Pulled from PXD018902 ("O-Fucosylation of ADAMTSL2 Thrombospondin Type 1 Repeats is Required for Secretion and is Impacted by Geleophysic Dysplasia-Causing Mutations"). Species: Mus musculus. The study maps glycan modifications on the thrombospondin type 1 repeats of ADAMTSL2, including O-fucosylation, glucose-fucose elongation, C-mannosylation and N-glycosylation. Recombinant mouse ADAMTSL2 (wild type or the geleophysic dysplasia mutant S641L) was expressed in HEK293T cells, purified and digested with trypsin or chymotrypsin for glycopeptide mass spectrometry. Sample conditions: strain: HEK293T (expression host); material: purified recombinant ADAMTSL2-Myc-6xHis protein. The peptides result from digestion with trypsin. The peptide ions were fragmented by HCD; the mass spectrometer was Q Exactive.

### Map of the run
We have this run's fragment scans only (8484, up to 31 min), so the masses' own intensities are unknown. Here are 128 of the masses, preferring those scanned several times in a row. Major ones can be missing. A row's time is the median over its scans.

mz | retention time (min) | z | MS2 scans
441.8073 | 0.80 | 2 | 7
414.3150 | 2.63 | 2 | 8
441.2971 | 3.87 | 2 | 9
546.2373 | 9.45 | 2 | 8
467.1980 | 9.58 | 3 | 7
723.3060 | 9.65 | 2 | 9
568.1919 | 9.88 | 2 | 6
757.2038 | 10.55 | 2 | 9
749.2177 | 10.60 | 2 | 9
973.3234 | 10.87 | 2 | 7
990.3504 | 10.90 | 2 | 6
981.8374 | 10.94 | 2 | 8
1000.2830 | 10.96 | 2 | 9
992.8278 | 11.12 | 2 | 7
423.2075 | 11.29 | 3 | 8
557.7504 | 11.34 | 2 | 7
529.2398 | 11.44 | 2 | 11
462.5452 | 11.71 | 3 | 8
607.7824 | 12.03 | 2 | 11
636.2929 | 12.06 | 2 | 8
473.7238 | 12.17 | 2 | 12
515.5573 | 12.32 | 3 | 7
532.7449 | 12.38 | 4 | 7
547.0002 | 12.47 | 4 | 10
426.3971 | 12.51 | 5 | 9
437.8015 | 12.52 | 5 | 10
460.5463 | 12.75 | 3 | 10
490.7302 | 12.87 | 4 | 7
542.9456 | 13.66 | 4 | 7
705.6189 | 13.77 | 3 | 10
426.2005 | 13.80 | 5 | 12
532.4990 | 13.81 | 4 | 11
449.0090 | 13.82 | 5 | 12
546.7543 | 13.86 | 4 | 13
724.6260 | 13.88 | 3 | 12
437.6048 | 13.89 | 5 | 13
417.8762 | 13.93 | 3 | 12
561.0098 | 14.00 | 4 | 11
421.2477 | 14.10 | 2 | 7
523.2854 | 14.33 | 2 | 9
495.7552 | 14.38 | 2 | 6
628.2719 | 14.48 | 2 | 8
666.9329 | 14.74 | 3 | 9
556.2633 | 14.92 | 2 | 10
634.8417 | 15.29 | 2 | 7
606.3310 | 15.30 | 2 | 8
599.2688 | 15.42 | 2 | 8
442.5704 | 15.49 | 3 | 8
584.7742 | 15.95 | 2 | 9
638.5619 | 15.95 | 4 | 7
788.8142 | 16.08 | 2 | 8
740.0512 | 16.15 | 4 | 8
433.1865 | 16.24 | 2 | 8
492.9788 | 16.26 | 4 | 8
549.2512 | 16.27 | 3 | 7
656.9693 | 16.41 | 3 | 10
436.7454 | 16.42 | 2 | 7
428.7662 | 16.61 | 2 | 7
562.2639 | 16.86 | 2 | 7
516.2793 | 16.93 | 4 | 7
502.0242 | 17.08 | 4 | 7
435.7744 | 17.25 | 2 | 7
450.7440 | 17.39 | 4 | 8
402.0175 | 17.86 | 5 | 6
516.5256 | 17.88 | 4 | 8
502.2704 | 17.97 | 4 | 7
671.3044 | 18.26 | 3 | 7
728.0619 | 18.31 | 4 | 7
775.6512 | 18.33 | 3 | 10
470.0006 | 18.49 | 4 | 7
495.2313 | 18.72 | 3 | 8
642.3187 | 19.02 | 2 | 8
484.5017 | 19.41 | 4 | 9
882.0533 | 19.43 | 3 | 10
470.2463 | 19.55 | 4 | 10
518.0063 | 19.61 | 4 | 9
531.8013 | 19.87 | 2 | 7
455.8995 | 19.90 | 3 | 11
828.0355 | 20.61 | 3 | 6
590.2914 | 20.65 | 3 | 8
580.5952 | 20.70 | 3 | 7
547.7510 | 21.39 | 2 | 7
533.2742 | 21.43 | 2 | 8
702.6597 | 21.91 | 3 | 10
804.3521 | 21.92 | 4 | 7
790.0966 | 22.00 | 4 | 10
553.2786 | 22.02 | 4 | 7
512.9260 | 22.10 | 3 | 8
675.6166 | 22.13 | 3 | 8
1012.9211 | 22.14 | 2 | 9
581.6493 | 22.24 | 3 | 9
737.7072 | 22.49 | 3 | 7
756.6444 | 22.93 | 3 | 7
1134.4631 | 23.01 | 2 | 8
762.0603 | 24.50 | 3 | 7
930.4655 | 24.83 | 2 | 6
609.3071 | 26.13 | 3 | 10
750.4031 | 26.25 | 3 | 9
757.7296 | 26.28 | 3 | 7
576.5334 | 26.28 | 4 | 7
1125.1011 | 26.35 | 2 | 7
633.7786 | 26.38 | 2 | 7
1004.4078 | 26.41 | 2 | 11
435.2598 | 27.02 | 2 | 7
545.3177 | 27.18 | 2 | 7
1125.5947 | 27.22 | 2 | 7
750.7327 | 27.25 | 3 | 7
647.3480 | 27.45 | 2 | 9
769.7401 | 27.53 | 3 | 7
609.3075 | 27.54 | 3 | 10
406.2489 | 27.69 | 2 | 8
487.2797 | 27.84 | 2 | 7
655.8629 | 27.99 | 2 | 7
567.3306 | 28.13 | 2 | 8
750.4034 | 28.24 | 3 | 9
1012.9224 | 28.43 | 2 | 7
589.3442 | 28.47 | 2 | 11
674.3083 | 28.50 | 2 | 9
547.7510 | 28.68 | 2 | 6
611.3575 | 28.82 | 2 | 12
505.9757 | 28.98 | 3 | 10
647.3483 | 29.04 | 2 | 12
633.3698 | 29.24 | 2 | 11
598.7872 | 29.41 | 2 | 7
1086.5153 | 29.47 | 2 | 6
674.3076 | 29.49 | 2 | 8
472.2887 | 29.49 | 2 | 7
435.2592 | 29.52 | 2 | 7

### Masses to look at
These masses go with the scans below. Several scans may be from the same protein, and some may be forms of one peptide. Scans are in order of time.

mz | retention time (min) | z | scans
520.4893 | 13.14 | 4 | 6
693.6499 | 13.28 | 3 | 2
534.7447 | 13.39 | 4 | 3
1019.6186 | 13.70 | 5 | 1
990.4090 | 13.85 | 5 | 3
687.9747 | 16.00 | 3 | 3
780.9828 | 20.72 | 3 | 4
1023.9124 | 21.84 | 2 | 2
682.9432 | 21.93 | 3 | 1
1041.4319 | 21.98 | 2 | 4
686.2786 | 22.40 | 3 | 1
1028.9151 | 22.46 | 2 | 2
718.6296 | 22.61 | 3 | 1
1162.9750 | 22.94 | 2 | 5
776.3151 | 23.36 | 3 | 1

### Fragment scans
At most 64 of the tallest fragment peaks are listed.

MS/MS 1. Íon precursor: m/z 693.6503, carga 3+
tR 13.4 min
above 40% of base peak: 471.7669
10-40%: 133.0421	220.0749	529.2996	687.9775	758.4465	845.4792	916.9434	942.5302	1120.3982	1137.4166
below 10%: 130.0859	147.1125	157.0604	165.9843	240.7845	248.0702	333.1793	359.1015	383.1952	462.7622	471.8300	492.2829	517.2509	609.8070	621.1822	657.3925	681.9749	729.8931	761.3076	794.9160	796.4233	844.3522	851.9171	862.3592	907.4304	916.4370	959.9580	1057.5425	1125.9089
Fragment assignments:
130.0859: y1-NH3
133.0421: a1
147.1125: y1
220.0749: a2
248.0702: b2
333.1793: y3
359.1015: b3-H2O
383.1952: int PVGE
462.7622: y9-H2O++
471.7669: y9++
529.2996: y5
621.1822: b5
657.3925: y6
687.9775: precursor-NH3+++
729.8931: y13++
758.4465: y7
844.3522: b7-H2O
845.4792: y8
851.9171: y15++
862.3592: b7
907.4304: y16-H2O++
916.4370: y16++
916.9434: y16++ iso1
942.5302: y9
959.9580: y17++
1057.5425: y10
1120.3982: b9-NH3
1137.4166: b9
First choice: C[Carbamidomethyl]SEDEKLC[Carbamidomethyl]DPSTKPVGEK
Conf.: 0.99

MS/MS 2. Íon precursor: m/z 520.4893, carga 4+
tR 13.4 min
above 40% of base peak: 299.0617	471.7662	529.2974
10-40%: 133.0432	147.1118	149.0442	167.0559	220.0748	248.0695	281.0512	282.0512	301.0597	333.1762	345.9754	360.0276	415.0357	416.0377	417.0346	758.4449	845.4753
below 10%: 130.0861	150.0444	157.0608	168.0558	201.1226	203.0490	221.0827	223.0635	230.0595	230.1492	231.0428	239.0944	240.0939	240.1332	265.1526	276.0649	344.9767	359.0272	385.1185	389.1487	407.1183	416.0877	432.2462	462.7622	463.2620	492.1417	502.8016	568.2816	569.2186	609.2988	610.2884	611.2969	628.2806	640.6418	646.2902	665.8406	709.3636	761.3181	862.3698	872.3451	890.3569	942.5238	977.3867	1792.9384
The same neutral mass as scan 1, at another charge and at about the same time. The peaks in common include that scan's b7, y1, y3, y5, y7, y8, y9 and y9++.
Fragment assignments:
130.0861: y1-NH3
133.0432: a1
147.1118: y1
220.0748: a2
230.0595: b2-H2O
230.1492: int TK
248.0695: b2
265.1526: y5++
276.0649: int C[Carbamidomethyl]D
333.1762: y3
389.1487: int LC[Carbamidomethyl]D
432.2462: y4
462.7622: y9-H2O++
463.2620: y9-NH3++
471.7662: y9++
492.1417: b4
529.2974: y5
568.2816: y15+++
569.2186: b9++
609.2988: y11++
611.2969: y16+++
665.8406: y12++
758.4449: y7
845.4753: y8
862.3698: b7
942.5238: y9
First choice: C[Carbamidomethyl]SEDEKLC[Carbamidomethyl]DPSTKPVGEK
Conf.: 0.99

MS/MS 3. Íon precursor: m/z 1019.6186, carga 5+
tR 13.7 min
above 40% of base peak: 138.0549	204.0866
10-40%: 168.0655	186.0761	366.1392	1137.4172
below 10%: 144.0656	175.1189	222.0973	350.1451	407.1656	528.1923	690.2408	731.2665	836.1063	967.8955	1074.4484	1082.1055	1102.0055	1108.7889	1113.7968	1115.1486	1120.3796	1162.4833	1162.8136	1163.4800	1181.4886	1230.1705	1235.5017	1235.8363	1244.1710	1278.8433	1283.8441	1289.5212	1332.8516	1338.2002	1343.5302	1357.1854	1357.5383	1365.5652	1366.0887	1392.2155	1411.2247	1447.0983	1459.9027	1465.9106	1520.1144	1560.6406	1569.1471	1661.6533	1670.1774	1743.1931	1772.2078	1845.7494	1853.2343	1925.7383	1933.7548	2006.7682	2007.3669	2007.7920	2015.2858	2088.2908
Fragment assignments: nothing assigned
First choice: no reliable match

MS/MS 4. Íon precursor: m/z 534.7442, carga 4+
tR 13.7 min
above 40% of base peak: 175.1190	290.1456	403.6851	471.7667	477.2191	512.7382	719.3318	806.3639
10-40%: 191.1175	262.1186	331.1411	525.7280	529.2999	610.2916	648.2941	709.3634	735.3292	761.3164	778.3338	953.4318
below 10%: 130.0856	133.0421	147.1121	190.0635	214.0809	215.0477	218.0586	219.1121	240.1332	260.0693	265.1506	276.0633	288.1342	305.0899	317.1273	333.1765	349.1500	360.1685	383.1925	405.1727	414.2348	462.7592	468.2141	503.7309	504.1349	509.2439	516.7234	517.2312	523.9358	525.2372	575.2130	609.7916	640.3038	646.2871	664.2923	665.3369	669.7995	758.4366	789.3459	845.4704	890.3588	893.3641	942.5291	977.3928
Fragment assignments:
130.0856: y1-NH3
133.0421: imm(C(cam))
147.1121: y1
190.0635: a1
218.0586: b1
265.1506: y5++
305.0899: b2
333.1765: y3
414.2348: y4-H2O
462.7592: y9-H2O++
471.7667: y9++
529.2999: y5
640.3038: y17+++
758.4366: y7
845.4704: y8
942.5291: y9
First choice: [Carbamidomethyl]-C[Carbamidomethyl]SEDEKLC[Carbamidomethyl]DPSTKPVGEK
Conf.: 0.40
Alternatives: something else (confidence 0.60)

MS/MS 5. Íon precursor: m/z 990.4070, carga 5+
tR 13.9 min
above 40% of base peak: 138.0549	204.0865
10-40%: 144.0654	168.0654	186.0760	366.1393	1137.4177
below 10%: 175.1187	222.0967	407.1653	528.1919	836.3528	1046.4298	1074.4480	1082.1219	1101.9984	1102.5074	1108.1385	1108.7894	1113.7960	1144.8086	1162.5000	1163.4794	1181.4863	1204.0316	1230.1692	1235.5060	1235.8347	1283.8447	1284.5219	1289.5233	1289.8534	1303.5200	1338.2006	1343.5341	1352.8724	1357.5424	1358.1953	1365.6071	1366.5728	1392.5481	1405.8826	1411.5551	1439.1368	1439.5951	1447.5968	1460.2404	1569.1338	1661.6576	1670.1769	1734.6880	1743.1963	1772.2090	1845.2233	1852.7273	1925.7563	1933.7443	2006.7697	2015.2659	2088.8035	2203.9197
Fragment assignments: nothing assigned
First choice: no peptide assigned

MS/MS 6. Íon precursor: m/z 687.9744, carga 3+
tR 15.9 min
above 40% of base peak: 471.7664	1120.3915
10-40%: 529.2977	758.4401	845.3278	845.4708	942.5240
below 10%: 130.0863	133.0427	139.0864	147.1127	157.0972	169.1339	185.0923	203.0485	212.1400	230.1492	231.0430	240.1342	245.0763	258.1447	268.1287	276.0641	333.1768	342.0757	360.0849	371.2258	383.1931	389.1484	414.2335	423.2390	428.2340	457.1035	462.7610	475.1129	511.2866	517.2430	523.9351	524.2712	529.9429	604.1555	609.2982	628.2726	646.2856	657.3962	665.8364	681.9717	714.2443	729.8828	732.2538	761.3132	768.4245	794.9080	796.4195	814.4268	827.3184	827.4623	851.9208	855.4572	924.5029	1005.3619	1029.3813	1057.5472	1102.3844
Against scan 2, the neutral mass is about 17.03 Da lighter. Recurring here: scan 2's y3, y5, y7, y8, y9, y9++, y11++ and y12++. Shifted by that mass: scan 2's b2 to 231.0430, b4 to 475.1129, b7 to 845.3278.
Fragment assignments:
130.0863: y1-NH3
133.0427: imm(C(cam))
147.1127: y1
157.0972: int VG
185.0923: int PS
203.0485: a2
212.1400: int TK-H2O
230.1492: int TK
231.0430: b2
245.0763: int ED
258.1447: y2-H2O
276.0641: int C[Carbamidomethyl]D
333.1768: y3
342.0757: b3-H2O
360.0849: b3
371.2258: int EKL
383.1931: int PVGE
389.1484: int LC[Carbamidomethyl]D
414.2335: y4-H2O
423.2390: y8++
457.1035: b4-H2O
462.7610: y9-H2O++
471.7664: y9++
475.1129: b4
511.2866: y5-H2O
517.2430: int KLC[Carbamidomethyl]D
529.2977: y5
604.1555: b5
609.2982: y11++
657.3962: y6
665.8364: y12++
681.9717: precursor-H2O+++
714.2443: b6-H2O
729.8828: y13++
732.2538: b6
758.4401: y7
827.3184: b7-H2O
827.4623: y8-H2O
845.3278: b7
845.4708: y8
851.9208: y15++
942.5240: y9
1005.3619: b8
1057.5472: y10
1102.3844: b9-H2O
1120.3915: b9
First choice: C[Pyro-carbamidomethyl]SEDEKLC[Carbamidomethyl]DPSTKPVGEK
Conf.: 0.75
Alternatives: something else (confidence 0.25)

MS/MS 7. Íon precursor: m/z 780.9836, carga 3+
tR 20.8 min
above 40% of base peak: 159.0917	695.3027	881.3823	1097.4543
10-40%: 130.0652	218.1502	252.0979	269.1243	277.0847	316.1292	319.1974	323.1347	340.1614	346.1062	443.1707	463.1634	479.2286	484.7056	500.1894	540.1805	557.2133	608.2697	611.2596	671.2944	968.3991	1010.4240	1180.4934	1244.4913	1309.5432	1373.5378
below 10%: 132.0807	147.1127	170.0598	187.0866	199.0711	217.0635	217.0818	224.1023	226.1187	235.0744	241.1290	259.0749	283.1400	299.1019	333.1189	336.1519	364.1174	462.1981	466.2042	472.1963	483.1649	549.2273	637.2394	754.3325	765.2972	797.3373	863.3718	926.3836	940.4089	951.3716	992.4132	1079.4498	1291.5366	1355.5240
Fragment assignments: nothing assigned
First choice: unknown

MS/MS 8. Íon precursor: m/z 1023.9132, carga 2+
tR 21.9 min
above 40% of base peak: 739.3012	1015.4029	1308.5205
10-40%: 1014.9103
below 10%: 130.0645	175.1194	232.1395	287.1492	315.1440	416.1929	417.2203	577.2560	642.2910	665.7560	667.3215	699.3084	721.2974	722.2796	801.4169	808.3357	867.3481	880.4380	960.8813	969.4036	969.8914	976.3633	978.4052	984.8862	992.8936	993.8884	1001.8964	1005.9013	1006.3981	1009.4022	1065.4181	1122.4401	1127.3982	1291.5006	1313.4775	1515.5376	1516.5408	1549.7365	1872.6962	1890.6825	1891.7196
Fragment assignments:
175.1194: y1
232.1395: y2
287.1492: a2
315.1440: b2
416.1929: b3
417.2203: y4
577.2560: y5
721.2974: y7
722.2796: b6-NH3
739.3012: b6
808.3357: y8
1014.9103: precursor-H2O++
1015.4029: precursor-NH3++
1065.4181: y10
1122.4401: y11
1291.5006: y12-NH3
1308.5205: y12
1515.5376: y14-NH3
1516.5408: y14-NH3 iso1
1872.6962: b17
First choice: QWTVSDWGPC[Carbamidomethyl]SGSC[Carbamidomethyl]GQGR + a sodium ion in place of a proton (+21.982 Da) (site open)
Conf.: 0.90

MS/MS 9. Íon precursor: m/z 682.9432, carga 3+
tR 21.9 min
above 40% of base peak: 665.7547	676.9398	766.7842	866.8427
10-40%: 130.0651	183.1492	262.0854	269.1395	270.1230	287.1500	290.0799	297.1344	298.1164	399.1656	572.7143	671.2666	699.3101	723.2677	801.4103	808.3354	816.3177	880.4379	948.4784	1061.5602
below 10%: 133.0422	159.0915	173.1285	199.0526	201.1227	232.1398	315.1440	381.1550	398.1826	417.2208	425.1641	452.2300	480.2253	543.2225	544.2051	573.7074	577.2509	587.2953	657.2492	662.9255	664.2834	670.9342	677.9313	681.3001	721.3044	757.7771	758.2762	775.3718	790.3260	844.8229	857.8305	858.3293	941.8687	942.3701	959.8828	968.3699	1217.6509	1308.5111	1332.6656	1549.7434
The same neutral mass and time as scan 8, whose b2, y2, y4, y5, y7, y8 and y12 recur. So this is probably the same peptide, though this scan can't settle it alone.
Fragment assignments: nothing assigned
First choice: none found

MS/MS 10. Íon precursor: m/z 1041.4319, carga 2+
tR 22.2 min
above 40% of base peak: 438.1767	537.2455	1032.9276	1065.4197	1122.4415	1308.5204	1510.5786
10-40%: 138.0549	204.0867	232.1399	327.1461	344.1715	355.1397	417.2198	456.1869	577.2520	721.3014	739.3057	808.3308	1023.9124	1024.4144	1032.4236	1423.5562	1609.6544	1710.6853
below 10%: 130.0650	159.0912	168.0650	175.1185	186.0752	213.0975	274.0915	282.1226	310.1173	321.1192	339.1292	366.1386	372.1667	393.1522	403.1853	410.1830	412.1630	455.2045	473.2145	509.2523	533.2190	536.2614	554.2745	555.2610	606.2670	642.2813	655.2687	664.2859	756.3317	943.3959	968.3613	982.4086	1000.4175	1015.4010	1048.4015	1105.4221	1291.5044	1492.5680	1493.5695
Fragment assignments: nothing assigned
First choice: not identified

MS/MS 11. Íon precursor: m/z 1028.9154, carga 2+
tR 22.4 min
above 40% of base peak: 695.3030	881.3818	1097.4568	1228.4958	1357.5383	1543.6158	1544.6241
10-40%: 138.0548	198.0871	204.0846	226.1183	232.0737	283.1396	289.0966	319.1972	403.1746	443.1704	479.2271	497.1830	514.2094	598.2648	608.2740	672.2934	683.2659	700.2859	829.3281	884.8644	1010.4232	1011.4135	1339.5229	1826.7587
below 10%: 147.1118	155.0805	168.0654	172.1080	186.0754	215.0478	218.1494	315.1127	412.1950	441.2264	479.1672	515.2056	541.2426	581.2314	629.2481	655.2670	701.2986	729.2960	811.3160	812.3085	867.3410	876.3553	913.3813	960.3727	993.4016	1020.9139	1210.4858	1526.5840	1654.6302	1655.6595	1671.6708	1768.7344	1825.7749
Fragment assignments:
147.1118: y1
155.0805: int GP
218.1494: y2
226.1183: int PQ
232.0737: b2
283.1396: int GPQ
289.0966: b3
315.1127: int C[Carbamidomethyl]GP
319.1972: y3
412.1950: int PQW
443.1704: int C[Carbamidomethyl]GPQ
479.2271: y4
497.1830: b5-NH3
514.2094: b5
541.2426: int PQWE
608.2740: y5
672.2934: a6
683.2659: b6-NH3
695.3030: y6
700.2859: b6
811.3160: b7-H2O
812.3085: b7-NH3
829.3281: b7
876.3553: y14-NH3++
881.3818: y7
884.8644: y14++
913.3813: y15++
960.3727: b8
993.4016: y16++
1010.4232: y8
1097.4568: y9
1210.4858: y10-H2O
1228.4958: y10
1339.5229: y11-H2O
1357.5383: y11
1526.5840: y12-NH3
1543.6158: y12
1544.6241: y12 iso1
1671.6708: y13
1768.7344: y14
First choice: AC[Carbamidomethyl]GPQWEMSEWSEC[Carbamidomethyl]TAK
Conf.: 0.99

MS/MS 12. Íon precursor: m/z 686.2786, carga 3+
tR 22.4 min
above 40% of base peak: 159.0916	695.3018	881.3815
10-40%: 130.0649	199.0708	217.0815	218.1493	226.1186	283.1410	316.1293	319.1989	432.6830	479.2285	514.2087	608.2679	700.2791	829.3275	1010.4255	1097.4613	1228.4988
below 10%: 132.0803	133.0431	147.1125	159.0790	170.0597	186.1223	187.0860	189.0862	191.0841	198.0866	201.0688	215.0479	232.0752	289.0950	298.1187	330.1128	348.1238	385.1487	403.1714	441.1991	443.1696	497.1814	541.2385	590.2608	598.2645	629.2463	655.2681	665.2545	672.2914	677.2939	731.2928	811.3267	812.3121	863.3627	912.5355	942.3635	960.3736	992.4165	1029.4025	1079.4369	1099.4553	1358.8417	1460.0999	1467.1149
Same neutral mass as scan 11, at another charge and at about the same time. Shared peaks include that scan's y3, y4, y5, y6, y7, y8, y9 and y10.
Fragment assignments:
133.0431: imm(C(cam))
147.1125: y1
159.0916: imm(W)
189.0862: int SE-CO
199.0708: int SE-H2O
217.0815: int SE
218.1493: y2
226.1186: int PQ
232.0752: b2
283.1410: int GPQ
289.0950: b3
298.1187: int WE-H2O
316.1293: int WE
319.1989: y3
330.1128: int EMS-H2O
348.1238: int EMS
432.6830: y7-NH3++
441.1991: y7++
443.1696: int C[Carbamidomethyl]GPQ
479.2285: y4
497.1814: b5-NH3
514.2087: b5
541.2385: int PQWE
590.2608: y5-H2O
608.2679: y5
672.2914: a6
677.2939: y6-H2O
695.3018: y6
700.2791: b6
811.3267: b7-H2O
812.3121: b7-NH3
829.3275: b7
863.3627: y7-H2O
881.3815: y7
942.3635: b8-H2O
960.3736: b8
992.4165: y8-H2O
1010.4255: y8
1029.4025: b9-H2O
1079.4369: y9-H2O
1097.4613: y9
1228.4988: y10
First choice: AC[Carbamidomethyl]GPQWEMSEWSEC[Carbamidomethyl]TAK
Conf.: 0.99

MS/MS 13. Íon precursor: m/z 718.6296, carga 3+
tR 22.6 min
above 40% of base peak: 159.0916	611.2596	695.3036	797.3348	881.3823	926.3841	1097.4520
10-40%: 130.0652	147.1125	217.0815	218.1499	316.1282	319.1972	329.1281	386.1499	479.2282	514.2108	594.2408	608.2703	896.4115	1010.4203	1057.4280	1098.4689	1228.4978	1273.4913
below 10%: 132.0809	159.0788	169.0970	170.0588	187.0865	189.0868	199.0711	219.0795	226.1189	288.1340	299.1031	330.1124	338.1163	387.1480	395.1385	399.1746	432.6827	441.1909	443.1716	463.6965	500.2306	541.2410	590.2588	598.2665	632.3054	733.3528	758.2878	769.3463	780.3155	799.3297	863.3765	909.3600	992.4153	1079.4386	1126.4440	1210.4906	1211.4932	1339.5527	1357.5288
Compared with scan 11, the neutral mass is about 97.05 Da heavier. Shared peaks include that scan's y4, y5, y6, y7, y8, y9, y10 and y11. Moved by the same mass: that scan's b2 to 329.1281 (b3 here), b3 to 386.1499 (b4 here), b5 to 611.2596 (b6 here), b6 to 797.3348 (b7 here), b7 to 926.3841 (b8 here).
Fragment assignments:
147.1125: y1
159.0916: imm(W)
169.0970: b2
189.0868: int SE-CO
199.0711: int SE-H2O
217.0815: int SE
218.1499: y2
219.0795: int MS
226.1189: int PQ
288.1340: int WE-CO
316.1282: int WE
319.1972: y3
329.1281: b3
386.1499: b4
432.6827: y7-NH3++
441.1909: y7++
443.1716: int C[Carbamidomethyl]GPQ
479.2282: y4
541.2410: int PQWE
590.2588: y5-H2O
594.2408: b6-NH3
608.2703: y5
611.2596: b6
695.3036: y6
769.3463: a7
780.3155: b7-NH3
797.3348: b7
863.3765: y7-H2O
881.3823: y7
909.3600: b8-NH3
926.3841: b8
992.4153: y8-H2O
1010.4203: y8
1057.4280: b9
1079.4386: y9-H2O
1097.4520: y9
1126.4440: b10-H2O
1210.4906: y10-H2O
1211.4932: y10-H2O iso1
1228.4978: y10
1273.4913: b11
1357.5288: y11
First choice: PAC[Carbamidomethyl]GPQWEMSEWSEC[Carbamidomethyl]TAK
Conf.: 0.99

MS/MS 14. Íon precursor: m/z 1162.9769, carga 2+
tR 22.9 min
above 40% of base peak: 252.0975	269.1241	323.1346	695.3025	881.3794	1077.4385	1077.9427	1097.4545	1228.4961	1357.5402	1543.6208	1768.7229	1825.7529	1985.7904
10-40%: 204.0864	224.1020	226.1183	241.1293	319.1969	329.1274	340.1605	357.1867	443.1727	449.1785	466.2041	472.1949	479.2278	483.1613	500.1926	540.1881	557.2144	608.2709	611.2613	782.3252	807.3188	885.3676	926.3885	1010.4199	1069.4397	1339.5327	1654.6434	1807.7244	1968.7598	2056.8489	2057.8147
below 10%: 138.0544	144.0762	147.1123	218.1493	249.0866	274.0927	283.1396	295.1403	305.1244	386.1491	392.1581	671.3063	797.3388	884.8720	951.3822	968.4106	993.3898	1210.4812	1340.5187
Fragment assignments: nothing assigned
First choice: unknown

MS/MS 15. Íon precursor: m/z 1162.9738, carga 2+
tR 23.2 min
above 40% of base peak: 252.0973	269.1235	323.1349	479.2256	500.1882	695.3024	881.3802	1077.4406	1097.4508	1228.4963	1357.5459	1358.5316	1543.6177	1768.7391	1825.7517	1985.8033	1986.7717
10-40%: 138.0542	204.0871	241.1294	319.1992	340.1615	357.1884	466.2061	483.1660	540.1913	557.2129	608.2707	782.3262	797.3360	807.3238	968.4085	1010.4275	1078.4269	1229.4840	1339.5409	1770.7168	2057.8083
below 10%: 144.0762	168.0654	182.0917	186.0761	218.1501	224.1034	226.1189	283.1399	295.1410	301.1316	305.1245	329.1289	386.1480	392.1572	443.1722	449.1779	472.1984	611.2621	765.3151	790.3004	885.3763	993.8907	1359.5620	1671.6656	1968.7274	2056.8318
Fragment assignments:
144.0762: a1
218.1501: y2
226.1189: int PQ
241.1294: a2
252.0973: b2-NH3
269.1235: b2
283.1399: int GPQ
319.1992: y3
323.1349: b3-NH3
329.1289: int PAC[Carbamidomethyl]
340.1615: b3
386.1480: int PAC[Carbamidomethyl]G
443.1722: int C[Carbamidomethyl]GPQ
472.1984: a4
479.2256: y4
483.1660: b4-NH3
500.1882: b4
540.1913: b5-NH3
557.2129: b5
608.2707: y5
611.2621: int PAC[Carbamidomethyl]GPQ
695.3024: y6
782.3262: b7
881.3802: y7
968.4085: b8
1010.4275: y8
1077.4406: y18++
1097.4508: b9
1228.4963: b10
1339.5409: y11-H2O
1357.5459: y11
1543.6177: y12
1671.6656: y13
1768.7391: y14
1825.7517: y15
1968.7274: y16-NH3
1985.8033: y16
2056.8318: y17
First choice: [Carbamidomethyl]-NPAC[Carbamidomethyl]GPQWEMSEWSEC[Carbamidomethyl]TAK
Conf.: 0.40
Alternatives: something else (confidence 0.60)

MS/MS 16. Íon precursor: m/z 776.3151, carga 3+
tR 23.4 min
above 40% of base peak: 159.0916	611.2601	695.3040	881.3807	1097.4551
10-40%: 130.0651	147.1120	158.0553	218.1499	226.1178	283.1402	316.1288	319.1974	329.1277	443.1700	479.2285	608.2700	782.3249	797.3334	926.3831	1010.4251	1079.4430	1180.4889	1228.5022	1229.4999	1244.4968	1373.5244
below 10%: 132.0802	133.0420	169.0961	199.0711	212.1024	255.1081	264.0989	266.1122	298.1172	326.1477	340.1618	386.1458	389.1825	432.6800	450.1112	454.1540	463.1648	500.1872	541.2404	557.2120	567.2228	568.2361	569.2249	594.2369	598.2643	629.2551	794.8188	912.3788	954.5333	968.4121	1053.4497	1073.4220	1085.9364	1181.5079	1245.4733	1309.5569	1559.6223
Fragment assignments: nothing assigned
First choice: unidentified

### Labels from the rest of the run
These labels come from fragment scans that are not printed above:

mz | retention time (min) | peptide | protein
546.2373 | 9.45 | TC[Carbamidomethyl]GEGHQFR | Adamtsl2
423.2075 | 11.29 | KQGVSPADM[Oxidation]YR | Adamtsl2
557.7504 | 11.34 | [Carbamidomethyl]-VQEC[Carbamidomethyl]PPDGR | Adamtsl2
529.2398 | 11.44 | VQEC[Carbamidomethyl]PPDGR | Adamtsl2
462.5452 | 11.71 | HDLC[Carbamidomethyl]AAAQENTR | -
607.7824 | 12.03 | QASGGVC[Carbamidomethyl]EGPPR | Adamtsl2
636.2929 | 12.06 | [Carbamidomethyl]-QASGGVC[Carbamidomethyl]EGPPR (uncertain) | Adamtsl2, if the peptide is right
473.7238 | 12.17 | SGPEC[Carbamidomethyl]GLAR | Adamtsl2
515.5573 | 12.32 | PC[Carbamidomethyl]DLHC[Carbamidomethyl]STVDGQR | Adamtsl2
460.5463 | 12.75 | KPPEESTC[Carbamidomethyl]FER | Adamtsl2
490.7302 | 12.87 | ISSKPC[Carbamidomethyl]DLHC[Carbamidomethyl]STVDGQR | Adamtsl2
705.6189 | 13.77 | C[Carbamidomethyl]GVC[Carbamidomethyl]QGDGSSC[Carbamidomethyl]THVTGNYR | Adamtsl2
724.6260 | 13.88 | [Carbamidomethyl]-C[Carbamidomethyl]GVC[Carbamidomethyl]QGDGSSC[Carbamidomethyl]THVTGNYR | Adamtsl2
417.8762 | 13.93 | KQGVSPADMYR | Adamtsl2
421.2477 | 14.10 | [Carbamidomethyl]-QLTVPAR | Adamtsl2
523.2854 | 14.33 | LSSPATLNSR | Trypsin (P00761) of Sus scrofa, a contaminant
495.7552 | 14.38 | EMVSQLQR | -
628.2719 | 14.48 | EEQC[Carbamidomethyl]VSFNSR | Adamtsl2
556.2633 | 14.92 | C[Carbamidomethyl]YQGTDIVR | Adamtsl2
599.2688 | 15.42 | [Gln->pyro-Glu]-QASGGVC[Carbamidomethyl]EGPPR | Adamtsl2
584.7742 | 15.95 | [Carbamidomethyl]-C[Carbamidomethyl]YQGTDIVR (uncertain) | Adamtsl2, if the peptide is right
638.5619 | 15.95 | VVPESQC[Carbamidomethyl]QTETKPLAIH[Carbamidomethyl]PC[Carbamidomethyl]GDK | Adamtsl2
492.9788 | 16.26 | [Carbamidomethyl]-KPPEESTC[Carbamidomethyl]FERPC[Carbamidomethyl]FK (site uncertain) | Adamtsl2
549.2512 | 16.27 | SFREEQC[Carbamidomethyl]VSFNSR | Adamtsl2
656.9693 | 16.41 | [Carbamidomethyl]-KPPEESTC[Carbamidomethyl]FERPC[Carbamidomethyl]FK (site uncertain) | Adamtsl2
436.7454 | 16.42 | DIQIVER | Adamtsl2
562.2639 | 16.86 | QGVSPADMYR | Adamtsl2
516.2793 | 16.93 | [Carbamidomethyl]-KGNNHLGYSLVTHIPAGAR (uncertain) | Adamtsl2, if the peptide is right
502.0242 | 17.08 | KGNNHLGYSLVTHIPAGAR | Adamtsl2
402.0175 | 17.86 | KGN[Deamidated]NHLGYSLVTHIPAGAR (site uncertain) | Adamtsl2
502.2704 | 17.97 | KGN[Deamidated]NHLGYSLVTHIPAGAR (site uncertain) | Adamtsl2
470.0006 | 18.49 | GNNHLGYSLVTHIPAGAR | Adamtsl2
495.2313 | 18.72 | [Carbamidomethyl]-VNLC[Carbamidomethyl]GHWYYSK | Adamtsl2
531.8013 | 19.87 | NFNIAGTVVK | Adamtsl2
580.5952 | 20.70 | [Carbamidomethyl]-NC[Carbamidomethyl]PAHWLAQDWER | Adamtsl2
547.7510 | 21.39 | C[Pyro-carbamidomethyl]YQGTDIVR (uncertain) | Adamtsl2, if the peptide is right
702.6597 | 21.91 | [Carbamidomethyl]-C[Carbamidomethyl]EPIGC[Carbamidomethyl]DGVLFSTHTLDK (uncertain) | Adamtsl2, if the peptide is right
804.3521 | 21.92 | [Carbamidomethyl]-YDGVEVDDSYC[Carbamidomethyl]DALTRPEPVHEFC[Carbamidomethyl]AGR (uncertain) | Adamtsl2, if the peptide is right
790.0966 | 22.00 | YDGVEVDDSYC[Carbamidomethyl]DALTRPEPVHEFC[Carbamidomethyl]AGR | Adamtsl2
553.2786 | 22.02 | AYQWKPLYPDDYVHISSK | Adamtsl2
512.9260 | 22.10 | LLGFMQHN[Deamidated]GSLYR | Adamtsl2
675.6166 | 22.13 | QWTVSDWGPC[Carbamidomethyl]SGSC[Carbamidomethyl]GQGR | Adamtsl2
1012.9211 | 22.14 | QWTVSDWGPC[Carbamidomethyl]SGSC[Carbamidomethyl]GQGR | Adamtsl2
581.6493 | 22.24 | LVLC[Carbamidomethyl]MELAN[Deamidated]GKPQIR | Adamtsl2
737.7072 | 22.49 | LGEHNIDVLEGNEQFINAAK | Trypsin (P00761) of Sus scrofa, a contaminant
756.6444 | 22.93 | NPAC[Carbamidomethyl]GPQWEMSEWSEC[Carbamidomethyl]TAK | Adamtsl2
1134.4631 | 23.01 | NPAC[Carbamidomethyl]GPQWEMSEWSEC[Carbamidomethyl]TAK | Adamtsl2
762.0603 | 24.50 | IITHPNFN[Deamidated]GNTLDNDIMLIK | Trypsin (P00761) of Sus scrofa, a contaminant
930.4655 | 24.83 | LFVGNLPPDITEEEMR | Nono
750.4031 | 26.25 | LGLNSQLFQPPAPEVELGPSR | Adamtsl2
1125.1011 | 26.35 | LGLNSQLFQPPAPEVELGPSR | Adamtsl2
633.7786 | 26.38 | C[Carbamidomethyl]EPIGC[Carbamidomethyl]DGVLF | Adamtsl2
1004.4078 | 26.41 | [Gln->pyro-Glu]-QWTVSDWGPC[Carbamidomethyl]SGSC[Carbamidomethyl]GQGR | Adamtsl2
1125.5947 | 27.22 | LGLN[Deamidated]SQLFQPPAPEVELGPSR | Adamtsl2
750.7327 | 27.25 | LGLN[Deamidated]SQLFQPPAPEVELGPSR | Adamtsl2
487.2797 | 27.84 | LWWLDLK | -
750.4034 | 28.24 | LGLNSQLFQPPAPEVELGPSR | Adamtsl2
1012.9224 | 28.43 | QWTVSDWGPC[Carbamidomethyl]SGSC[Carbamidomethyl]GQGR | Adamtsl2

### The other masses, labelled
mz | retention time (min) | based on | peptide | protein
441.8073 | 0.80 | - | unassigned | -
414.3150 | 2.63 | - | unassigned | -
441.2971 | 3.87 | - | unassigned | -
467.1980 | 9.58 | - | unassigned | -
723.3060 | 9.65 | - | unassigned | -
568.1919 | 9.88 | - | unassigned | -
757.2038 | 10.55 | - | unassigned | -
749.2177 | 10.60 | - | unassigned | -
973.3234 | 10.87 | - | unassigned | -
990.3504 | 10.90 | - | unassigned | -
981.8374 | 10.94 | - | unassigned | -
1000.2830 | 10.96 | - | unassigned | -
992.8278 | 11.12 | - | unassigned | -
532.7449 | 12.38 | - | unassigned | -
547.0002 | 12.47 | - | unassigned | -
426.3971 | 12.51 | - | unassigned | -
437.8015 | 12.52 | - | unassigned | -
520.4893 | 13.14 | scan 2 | C[Carbamidomethyl]SEDEKLC[Carbamidomethyl]DPSTKPVGEK | Adamtsl2
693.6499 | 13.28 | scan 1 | C[Carbamidomethyl]SEDEKLC[Carbamidomethyl]DPSTKPVGEK | Adamtsl2
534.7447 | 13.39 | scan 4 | [Carbamidomethyl]-C[Carbamidomethyl]SEDEKLC[Carbamidomethyl]DPSTKPVGEK (only a guess) | Adamtsl2, if the peptide is right
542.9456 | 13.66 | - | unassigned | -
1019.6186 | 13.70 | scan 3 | unassigned | -
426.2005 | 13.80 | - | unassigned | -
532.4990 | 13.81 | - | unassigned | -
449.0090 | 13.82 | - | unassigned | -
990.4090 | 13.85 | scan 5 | unassigned | -
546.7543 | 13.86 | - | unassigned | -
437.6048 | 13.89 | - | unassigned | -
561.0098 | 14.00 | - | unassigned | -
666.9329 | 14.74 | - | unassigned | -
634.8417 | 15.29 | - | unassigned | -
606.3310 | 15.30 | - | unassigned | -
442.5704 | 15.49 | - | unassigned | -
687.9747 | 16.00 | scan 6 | C[Pyro-carbamidomethyl]SEDEKLC[Carbamidomethyl]DPSTKPVGEK (uncertain) | Adamtsl2, if the peptide is right
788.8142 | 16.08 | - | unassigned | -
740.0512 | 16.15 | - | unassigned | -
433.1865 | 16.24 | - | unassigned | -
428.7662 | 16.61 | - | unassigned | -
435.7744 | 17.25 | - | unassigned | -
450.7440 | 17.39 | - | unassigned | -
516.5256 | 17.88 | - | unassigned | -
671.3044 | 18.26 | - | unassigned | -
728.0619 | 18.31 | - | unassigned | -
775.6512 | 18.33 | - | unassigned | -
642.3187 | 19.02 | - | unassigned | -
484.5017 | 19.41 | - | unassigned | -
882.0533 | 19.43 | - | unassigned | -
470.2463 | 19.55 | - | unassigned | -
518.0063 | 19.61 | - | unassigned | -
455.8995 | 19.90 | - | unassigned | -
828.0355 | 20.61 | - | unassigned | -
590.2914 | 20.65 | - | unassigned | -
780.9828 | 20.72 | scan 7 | unassigned | -
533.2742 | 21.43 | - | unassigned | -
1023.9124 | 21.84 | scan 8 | QWTVSDWGPC[Carbamidomethyl]SGSC[Carbamidomethyl]GQGR with a sodium ion in place of a proton (+21.982 Da); the site is not settled | Adamtsl2
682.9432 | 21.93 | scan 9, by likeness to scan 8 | QWTVSDWGPC[Carbamidomethyl]SGSC[Carbamidomethyl]GQGR plus a sodium ion in place of a proton (+21.982 Da), site not determined | Adamtsl2
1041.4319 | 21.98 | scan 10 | unassigned | -
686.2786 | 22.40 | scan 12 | AC[Carbamidomethyl]GPQWEMSEWSEC[Carbamidomethyl]TAK | Adamtsl2
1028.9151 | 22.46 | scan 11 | AC[Carbamidomethyl]GPQWEMSEWSEC[Carbamidomethyl]TAK | Adamtsl2
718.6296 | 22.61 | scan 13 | PAC[Carbamidomethyl]GPQWEMSEWSEC[Carbamidomethyl]TAK | Adamtsl2
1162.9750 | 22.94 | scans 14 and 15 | [Carbamidomethyl]-NPAC[Carbamidomethyl]GPQWEMSEWSEC[Carbamidomethyl]TAK (only a guess) | Adamtsl2, if the peptide is right
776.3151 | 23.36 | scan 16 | unassigned | -
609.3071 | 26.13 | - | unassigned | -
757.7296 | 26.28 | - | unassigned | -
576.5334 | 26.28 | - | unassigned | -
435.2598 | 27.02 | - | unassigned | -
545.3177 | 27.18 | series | likely an ethoxylated polymer, one of a series with steps of C2H4O | -
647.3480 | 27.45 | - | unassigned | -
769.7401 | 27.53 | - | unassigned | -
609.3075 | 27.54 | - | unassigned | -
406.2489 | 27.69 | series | likely an ethoxylated polymer, one of a series with steps of C2H4O | -
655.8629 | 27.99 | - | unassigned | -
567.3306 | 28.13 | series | likely an ethoxylated polymer, one of a series with steps of C2H4O | -
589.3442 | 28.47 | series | likely an ethoxylated polymer, one of a series with steps of C2H4O | -
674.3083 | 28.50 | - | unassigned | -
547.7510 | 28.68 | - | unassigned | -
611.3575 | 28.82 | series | likely an ethoxylated polymer, one of a series with steps of C2H4O | -
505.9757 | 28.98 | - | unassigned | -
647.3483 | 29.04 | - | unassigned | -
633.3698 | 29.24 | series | likely an ethoxylated polymer, one of a series with steps of C2H4O | -
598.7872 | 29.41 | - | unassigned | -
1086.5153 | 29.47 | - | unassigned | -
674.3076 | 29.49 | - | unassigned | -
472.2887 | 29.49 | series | likely an ethoxylated polymer, one of a series with steps of C2H4O | -
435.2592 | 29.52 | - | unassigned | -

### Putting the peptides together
- Scans 1, 2, 8, 11, 12 and 13: 4 peptides of ADAMTS-like protein 2 (Adamtsl2, Q7TSK7). These scans cover residues 689-706, 719-736 and 746-763 of its 957 residues. Scans 4, 6 and 15 may belong here too.